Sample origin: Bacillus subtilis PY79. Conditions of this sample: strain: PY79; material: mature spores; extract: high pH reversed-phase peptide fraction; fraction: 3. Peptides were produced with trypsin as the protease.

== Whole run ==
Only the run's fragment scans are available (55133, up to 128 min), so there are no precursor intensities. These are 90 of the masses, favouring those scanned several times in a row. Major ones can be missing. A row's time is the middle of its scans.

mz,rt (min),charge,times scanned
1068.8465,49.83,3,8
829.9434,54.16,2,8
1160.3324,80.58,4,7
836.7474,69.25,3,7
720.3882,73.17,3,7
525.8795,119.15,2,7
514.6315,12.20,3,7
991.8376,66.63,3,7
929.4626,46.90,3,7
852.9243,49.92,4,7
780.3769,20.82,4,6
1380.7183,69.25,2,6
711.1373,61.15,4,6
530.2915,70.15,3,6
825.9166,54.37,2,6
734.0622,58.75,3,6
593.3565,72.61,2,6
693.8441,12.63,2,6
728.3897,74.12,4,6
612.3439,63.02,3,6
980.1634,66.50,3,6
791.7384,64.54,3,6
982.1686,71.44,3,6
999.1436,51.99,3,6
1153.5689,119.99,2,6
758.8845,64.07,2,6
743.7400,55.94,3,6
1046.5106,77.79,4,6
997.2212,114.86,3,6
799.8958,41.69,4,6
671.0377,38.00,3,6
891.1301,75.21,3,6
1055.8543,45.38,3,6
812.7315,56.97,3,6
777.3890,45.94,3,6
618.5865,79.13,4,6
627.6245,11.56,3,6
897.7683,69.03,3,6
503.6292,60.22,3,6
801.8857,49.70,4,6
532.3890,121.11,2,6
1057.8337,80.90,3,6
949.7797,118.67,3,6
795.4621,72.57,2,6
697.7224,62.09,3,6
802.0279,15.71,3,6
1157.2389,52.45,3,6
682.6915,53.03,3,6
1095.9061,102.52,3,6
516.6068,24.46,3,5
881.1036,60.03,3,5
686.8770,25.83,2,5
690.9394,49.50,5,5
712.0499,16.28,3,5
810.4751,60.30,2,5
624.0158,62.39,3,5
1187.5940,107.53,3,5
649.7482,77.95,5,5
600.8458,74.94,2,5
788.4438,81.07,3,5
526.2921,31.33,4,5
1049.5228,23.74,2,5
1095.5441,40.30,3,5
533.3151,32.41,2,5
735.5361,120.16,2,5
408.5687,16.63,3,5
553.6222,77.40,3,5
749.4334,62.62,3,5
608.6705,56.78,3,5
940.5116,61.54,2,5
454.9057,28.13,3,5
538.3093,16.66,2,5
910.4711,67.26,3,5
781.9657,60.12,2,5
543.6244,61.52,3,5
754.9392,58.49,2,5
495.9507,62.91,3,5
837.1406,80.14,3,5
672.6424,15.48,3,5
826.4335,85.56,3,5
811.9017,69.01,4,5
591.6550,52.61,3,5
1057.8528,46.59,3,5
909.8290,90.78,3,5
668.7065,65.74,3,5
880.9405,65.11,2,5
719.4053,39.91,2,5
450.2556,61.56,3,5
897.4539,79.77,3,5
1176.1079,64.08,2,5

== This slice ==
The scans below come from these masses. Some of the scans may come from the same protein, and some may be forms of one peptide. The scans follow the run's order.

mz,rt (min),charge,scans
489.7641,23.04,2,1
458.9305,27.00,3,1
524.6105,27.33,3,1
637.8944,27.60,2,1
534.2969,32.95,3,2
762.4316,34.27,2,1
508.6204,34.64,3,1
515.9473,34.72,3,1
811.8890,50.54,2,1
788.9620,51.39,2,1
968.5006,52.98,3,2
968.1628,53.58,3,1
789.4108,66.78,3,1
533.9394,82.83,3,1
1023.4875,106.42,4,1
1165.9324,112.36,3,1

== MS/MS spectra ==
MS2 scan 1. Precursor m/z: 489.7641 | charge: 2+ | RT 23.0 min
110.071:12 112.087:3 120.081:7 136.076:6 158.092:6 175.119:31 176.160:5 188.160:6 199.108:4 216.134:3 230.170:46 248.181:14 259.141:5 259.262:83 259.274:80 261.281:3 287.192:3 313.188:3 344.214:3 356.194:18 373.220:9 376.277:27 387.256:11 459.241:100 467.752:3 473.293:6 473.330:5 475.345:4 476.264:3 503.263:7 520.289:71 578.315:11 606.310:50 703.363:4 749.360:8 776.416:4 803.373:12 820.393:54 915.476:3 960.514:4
ID: (tmt)-GGDFPTR
Certainty: almost certain, 99%
Identified fragments: imm. R-NH3 112.087, imm. F 120.081, y1-NH3 158.092, y1 175.119, internal PT 199.108, whole tag 230.170, y2-NH3 259.141, b1 287.192, b2 344.214, y3-NH3 356.194, y3 373.220, b3 459.241, y4-NH3 503.263, y4 520.289, a4 578.315, b4 606.310, b5 703.363

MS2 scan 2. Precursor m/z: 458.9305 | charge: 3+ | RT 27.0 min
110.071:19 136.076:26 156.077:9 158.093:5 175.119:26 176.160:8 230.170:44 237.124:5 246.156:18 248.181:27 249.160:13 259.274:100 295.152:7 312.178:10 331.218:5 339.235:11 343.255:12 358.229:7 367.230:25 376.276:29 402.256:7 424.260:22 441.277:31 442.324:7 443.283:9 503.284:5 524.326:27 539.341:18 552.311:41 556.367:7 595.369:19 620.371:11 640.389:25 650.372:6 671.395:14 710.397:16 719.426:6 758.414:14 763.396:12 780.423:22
ID: (tmt)-HGQLDAVIHR
Certainty: almost certain, 99%
Identified fragments: imm. H 110.071, y1-NH3 158.093, y1 175.119, whole tag 230.170, y2-NH3 295.152, y2 312.178, a1 339.235, b1 367.230, y4 524.326, b3 552.311, y5 595.369, y6 710.397, b5-NH3 763.396, b5 780.423

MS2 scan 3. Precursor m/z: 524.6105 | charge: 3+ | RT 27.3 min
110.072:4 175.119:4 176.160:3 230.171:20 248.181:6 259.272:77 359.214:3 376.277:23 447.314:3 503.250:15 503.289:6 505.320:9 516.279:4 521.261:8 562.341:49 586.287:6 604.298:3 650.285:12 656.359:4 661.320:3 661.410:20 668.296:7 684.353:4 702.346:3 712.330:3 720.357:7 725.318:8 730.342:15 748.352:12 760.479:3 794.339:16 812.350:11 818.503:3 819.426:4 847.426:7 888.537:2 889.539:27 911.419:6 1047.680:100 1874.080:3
ID: (tmt)-M(ox)GSM(ox)GSVVGEK(tmt)
Certainty: almost certain, 99%
Identified fragments: whole tag 230.171, y1 376.277, b3-H2O 503.250, y2 505.320, b3 521.261, y3 562.341, b4-CH4SO 604.298, b4-H2O 650.285, b5-CH4SO 661.320, y4 661.410, b4 668.296, b5 725.318, b6-CH4SO 748.352, y5 760.479, b6-H2O 794.339, b6 812.350, b7-CH4SO 847.426, b7 911.419

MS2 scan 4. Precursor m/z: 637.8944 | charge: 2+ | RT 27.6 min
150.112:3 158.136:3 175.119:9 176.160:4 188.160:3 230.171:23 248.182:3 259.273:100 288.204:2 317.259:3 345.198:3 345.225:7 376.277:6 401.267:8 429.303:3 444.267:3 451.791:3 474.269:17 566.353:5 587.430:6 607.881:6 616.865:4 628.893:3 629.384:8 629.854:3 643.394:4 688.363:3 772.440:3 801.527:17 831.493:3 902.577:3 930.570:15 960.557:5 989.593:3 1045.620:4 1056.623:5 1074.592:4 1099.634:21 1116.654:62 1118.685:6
ID: (tmt)-K(tmt)VDELGR
Certainty: highly likely, 95%
Identified fragments: y1 175.119, whole tag 230.171, y3 345.225, y4 474.269, b1 587.430, p-H2O 2+ 628.893, p-NH3 2+ 629.384, y6 688.363, b3 801.527, a4 902.577, b4 930.570

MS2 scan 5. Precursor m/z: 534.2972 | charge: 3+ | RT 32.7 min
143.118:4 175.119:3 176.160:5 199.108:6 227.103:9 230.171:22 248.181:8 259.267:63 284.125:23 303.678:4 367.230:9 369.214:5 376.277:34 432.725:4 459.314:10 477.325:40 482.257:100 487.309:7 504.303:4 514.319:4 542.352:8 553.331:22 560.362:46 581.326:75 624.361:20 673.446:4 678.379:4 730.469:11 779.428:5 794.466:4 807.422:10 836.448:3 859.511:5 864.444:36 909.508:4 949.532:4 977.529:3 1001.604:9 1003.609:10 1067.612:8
ID: (tmt)-HDVPEGIM(ox)TK(tmt)
Certainty: almost certain, 99%
Identified fragments: internal PE-CO 199.108, internal PE 227.103, whole tag 230.171, internal PEG 284.125, y3-H2O 2+ 303.678, b1 367.230, y1 376.277, b6 2+ 432.725, y2-H2O 459.314, y2 477.325, b2 482.257, a3 553.331, y3-CH4SO 560.362, b3 581.326, y3 624.361, y4-CH4SO 673.446, b4 678.379, y5-CH4SO 730.469, a5 779.428, y5 794.466, b5 807.422, a6 836.448, y6-CH4SO 859.511, b6 864.444, a7 949.532, b7 977.529

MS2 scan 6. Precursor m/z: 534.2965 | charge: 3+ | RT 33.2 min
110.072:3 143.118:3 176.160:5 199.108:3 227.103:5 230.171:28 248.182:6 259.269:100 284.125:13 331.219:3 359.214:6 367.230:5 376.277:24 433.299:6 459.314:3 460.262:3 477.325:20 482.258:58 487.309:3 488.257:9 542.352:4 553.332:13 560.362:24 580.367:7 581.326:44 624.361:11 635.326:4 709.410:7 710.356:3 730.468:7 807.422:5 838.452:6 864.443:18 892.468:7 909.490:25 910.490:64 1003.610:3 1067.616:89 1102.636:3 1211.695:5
Same precursor as scan 5 and at about the same time. Recurring here: scan 5's b1, b2, b3, b5, b6, y1, y2 and y3.
ID: (tmt)-HDVPEGIM(ox)TK(tmt)
Certainty: almost certain, 99%
Identified fragments: imm. H 110.072, whole tag 230.171, internal PEG 284.125, b1 367.230, y1 376.277, y2-H2O 459.314, y2 477.325, b2 482.258, a3 553.332, y3-CH4SO 560.362, b3 581.326, y3 624.361, y5-CH4SO 730.468, b5 807.422, b6 864.443

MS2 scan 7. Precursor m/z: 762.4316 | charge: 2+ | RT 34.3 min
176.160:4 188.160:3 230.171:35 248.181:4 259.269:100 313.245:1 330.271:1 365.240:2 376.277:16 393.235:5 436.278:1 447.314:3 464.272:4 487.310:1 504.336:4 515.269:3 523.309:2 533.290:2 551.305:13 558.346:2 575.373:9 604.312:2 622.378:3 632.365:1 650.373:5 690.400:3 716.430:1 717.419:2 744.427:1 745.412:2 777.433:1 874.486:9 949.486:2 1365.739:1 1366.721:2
ID: (tmt)-YASVPSDQAK(tmt)
Certainty: highly likely, 90%
Identified fragments: whole tag 230.171, a1 365.240, y1 376.277, b1 393.235, a2 436.278, y2 447.314, b2 464.272, a3 523.309, b3-H2O 533.290, b3 551.305, y3-NH3 558.346, y3 575.373, a4 622.378, b4-H2O 632.365, b4 650.373, y4 690.400, y5 777.433, y6 874.486, b7 949.486

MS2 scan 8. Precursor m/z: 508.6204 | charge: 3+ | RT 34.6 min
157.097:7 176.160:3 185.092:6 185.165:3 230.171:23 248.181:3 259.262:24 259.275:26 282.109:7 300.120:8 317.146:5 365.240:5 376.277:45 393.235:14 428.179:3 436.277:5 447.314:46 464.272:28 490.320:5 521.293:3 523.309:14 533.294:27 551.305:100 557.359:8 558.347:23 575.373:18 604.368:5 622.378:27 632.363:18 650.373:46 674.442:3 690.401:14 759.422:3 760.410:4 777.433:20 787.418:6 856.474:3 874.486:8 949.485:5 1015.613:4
The same neutral mass as scan 7, at another charge and at about the same time. Shared peaks include scan 7's b4, b7, y1, y2, y3, y4, y5 and y6.
ID: (tmt)-YASVPSDQAK(tmt)
Certainty: almost certain, 99%
Identified fragments: internal PS-CO 157.097, internal PS 185.092, whole tag 230.171, internal PSD-H2O 282.109, internal PSD 300.120, a1 365.240, y1 376.277, b1 393.235, internal PSDQ 428.179, a2 436.277, y2 447.314, b2 464.272, a3 523.309, b3-H2O 533.294, b3 551.305, y3-H2O 557.359, y3-NH3 558.347, y3 575.373, a4 622.378, b4-H2O 632.363, b4 650.373, y4 690.401, y5-H2O 759.422, y5-NH3 760.410, y5 777.433, y6-H2O 856.474, y6 874.486, b7 949.485

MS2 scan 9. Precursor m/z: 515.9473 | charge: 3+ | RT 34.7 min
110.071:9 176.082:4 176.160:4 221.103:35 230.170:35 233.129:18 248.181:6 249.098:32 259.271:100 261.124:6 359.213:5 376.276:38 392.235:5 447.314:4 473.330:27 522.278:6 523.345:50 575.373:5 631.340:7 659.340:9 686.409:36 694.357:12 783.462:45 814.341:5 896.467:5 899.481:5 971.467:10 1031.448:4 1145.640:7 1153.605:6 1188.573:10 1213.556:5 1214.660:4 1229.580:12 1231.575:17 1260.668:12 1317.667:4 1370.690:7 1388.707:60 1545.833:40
ID: (tmt)-YASVPSDQAK(tmt) with a sodium ion in place of a proton (+21.982 Da); the site is not settled
Certainty: about even, 40%
Identified fragments: whole tag 230.170, y1 376.276, y2 447.314, y3 575.373, y6 896.467, b7 971.467, y9 1153.605, p 1545.833

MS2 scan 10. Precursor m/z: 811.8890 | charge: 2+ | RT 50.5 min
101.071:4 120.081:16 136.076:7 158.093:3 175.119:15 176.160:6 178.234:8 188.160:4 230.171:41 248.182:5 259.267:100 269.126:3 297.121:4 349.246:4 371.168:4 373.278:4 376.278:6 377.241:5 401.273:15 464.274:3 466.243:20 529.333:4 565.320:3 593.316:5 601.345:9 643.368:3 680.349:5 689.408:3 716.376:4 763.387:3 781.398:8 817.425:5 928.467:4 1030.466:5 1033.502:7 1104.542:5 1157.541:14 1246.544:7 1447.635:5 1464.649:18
ID: (tmt)-FSESTFNDYQR
Certainty: almost certain, 99%
Identified fragments: imm. Q 101.071, imm. F 120.081, imm. Y 136.076, y1-NH3 158.093, y1 175.119, whole tag 230.171, a1 349.246, b1 377.241, b2 464.274, y3 466.243, a3 565.320, b3 593.316, b4 680.349, b5-H2O 763.387, b5 781.398, b6 928.467, y8 1030.466, b8 1157.541, y10 1246.544

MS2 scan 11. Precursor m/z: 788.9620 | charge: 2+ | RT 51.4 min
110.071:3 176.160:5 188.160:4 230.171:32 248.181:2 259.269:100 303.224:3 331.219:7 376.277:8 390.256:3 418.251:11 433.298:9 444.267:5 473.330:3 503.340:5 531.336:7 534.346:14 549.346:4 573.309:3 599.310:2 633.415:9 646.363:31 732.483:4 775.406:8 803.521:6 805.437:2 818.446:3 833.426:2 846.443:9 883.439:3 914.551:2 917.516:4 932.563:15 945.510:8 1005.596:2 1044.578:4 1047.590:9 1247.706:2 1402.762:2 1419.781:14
ID: (tmt)-TSLNEAVVTGK(tmt)
Certainty: highly likely, 90%
Identified fragments: whole tag 230.171, a1 303.224, b1 331.219, y1 376.277, a2 390.256, b2 418.251, y2 433.298, a3 503.340, b3 531.336, y3 534.346, y4 633.415, y5 732.483, y6 803.521, y7-H2O 914.551, y7 932.563

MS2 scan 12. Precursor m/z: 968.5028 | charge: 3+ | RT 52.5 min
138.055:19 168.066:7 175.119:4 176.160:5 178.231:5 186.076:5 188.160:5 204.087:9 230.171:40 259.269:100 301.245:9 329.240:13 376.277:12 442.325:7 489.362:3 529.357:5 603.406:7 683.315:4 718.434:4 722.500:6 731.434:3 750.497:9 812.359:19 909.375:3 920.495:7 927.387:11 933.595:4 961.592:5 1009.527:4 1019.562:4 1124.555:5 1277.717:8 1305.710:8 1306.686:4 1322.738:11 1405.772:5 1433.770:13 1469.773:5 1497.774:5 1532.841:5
ID: (tmt)-YK(tmt)PNM(ox)TC(cam)QVTGEVSDDNLK(tmt) at M+1
Certainty: almost certain, 99%
Identified fragments: whole tag 230.171, y1 376.277, y2 489.362, y3 603.406, y4 718.434, a2 722.500, b2 750.497, y6 920.495, a4 933.595, b4 961.592, y7 1019.562, b7-CH4SO 1305.710, y10 1306.686, b8-CH4SO 1433.770, a8 1469.773, b8 1497.774, b9-CH4SO 1532.841

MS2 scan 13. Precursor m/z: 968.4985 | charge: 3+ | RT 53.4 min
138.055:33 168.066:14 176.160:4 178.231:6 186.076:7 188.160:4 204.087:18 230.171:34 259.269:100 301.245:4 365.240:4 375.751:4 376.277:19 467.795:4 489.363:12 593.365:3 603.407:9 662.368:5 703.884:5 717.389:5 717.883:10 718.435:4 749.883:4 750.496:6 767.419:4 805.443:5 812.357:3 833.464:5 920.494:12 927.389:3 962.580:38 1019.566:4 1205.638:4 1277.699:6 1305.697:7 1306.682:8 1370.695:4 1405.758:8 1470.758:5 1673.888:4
ID: (tmt)-YK(tmt)PN(deam)M(ox)TC(cam)QVTGEVSDDNLK(tmt)
Certainty: almost certain, 99%
Identified fragments: whole tag 230.171, a1 365.240, b2 2+ 375.751, y1 376.277, y2 489.363, y3 603.407, internal K(tmt)PN(deam)M(ox) 717.389, y4 718.435, b8 2+ 749.883, b2 750.496, y5 833.464, y6 920.494, b4 962.580, y7 1019.566, y9 1205.638, y10 1306.682, b7 1370.695, y11 1405.758

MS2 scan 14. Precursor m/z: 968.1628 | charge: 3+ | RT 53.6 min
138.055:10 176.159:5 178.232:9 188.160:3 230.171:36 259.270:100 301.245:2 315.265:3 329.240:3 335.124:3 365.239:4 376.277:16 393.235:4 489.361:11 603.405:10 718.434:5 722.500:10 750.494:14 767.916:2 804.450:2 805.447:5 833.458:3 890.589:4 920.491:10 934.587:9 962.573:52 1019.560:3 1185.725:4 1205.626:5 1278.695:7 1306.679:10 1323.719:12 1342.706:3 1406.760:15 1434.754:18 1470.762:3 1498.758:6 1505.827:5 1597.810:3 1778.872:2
Relative to scan 13, this peptide measures about 1.01 Da lighter. The peaks in common include scan 13's y2, y3, y4, y5, y6, y7, y9 and y10.
ID: (tmt)-YK(tmt)PNM(ox)TC(cam)QVTGEVSDDNLK(tmt)
Certainty: highly likely, 90%
Identified fragments: whole tag 230.171, a1 365.239, y1 376.277, b1 393.235, y2 489.361, y3 603.405, y4 718.434, a2 722.500, b2 750.494, y5 833.458, y6 920.491, y7 1019.560, y9 1205.626, y10 1306.679

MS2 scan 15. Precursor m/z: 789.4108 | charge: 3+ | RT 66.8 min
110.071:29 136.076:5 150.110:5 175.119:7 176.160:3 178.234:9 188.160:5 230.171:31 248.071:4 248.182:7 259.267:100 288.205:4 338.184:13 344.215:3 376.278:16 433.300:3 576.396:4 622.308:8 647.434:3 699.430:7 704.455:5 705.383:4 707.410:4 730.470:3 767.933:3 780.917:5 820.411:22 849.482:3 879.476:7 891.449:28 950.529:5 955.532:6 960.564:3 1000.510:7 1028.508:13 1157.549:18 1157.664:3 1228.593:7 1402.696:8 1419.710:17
ID: (tmt)-VNFDDAHEAIETM(ox)ASIK(tmt) at M+1
Certainty: almost certain, 99%
Identified fragments: imm. H 110.071, whole tag 230.171, y1 376.278, y3 576.396, y4 647.434, b4 705.383, y5-CH4SO 730.470, b5 820.411, b6 891.449, y7-CH4SO 960.564, a7 1000.510, b7 1028.508, b8 1157.549, b9 1228.593

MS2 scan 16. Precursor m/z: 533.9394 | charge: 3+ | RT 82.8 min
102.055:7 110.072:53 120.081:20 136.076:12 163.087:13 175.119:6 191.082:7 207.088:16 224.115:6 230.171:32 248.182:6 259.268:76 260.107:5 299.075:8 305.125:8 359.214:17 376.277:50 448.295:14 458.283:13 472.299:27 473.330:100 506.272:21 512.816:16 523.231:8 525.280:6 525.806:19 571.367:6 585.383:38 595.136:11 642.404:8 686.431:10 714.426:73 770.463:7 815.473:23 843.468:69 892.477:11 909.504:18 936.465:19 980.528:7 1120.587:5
ID: unidentified

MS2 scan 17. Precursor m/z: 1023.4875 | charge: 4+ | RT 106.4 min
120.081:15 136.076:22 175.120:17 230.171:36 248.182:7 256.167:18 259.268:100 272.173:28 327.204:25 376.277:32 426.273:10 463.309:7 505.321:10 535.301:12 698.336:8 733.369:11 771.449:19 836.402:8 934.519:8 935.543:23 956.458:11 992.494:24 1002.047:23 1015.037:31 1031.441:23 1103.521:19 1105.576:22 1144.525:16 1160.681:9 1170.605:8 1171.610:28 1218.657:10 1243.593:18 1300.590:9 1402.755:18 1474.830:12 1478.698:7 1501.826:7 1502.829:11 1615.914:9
ID: (tmt)-IESLMDEQSFEEFNQGM(ox)LSENPLGFPGYLEK(tmt) with a potassium ion in place of a proton (+37.956 Da); the site is not settled
Certainty: less likely, 25%
Not ruled out: (tmt)-IESLM(ox)DEQSFEEFNQGMLSENPLGFPGYLEK(tmt) with a potassium ion in place of a proton (+37.956 Da) (unlocalised) [less likely, 10%]
Localization is not certain.
Identified fragments for the leading candidate: imm. F 120.081, imm. Y 136.076, whole tag 230.171, y1 376.277, y2 505.321, y6 935.543, b9 1300.590

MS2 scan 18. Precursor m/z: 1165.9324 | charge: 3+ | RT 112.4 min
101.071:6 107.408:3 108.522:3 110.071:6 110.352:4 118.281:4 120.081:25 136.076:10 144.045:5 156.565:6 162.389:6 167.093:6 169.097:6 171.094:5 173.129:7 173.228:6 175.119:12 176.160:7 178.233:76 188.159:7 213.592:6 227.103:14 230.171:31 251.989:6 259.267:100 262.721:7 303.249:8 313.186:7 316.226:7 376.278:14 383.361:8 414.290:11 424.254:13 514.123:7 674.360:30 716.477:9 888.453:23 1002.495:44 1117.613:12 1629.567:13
ID: no confident match

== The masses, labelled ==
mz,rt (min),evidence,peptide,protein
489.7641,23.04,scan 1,(tmt)-GGDFPTR,helD
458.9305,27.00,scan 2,(tmt)-HGQLDAVIHR,accD
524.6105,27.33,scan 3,(tmt)-M(ox)GSM(ox)GSVVGEK(tmt),accD
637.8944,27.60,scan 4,(tmt)-K(tmt)VDELGR,abrB (or a close relative)
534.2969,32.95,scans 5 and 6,(tmt)-HDVPEGIM(ox)TK(tmt),accD
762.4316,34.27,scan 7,(tmt)-YASVPSDQAK(tmt),accD
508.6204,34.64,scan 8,(tmt)-YASVPSDQAK(tmt),accD
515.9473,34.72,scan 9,(tmt)-YASVPSDQAK(tmt) with a sodium ion in place of a proton (+21.982 Da); the site is not settled (only a guess),"accD, if the peptide is right"
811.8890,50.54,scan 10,(tmt)-FSESTFNDYQR,helD
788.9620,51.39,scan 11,(tmt)-TSLNEAVVTGK(tmt),accD
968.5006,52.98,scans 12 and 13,(tmt)-YK(tmt)PNM(ox)TC(cam)QVTGEVSDDNLK(tmt) at M+1,abrB
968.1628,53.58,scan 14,(tmt)-YK(tmt)PNM(ox)TC(cam)QVTGEVSDDNLK(tmt),abrB
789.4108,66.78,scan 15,(tmt)-VNFDDAHEAIETM(ox)ASIK(tmt) at M+1,helD
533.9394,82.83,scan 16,no label,-
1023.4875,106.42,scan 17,"(tmt)-IESLMDEQSFEEFNQGM(ox)LSENPLGFPGYLEK(tmt), carrying a potassium ion in place of a proton (+37.956 Da) at an undetermined site (only a guess)","accD, if the peptide is right"
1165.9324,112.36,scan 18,no label,-

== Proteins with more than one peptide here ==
- Scans 1, 10 and 15: 3 peptides of DNA helicase IV (helD, O32215). These scans cover residues 53-69, 323-329 and 441-451 of its 774 residues.
- Scans 2, 3, 5, 6, 7, 8 and 11: 5 peptides of Acetyl-coenzyme A carboxylase carboxyl transferase subunit beta (accD, C0SP93). These scans cover residues 12-31, 104-114, 133-143 and 256-265 of its 290 residues. Scans 9 and 17 may belong here too.
- Scans 4, 12, 13 and 14: 2 peptides of Transition state regulatory protein AbrB (abrB, P08874). These scans cover residues 11-17 and 50-68 of its 96 residues. 1 of the peptides could also come from a close relative.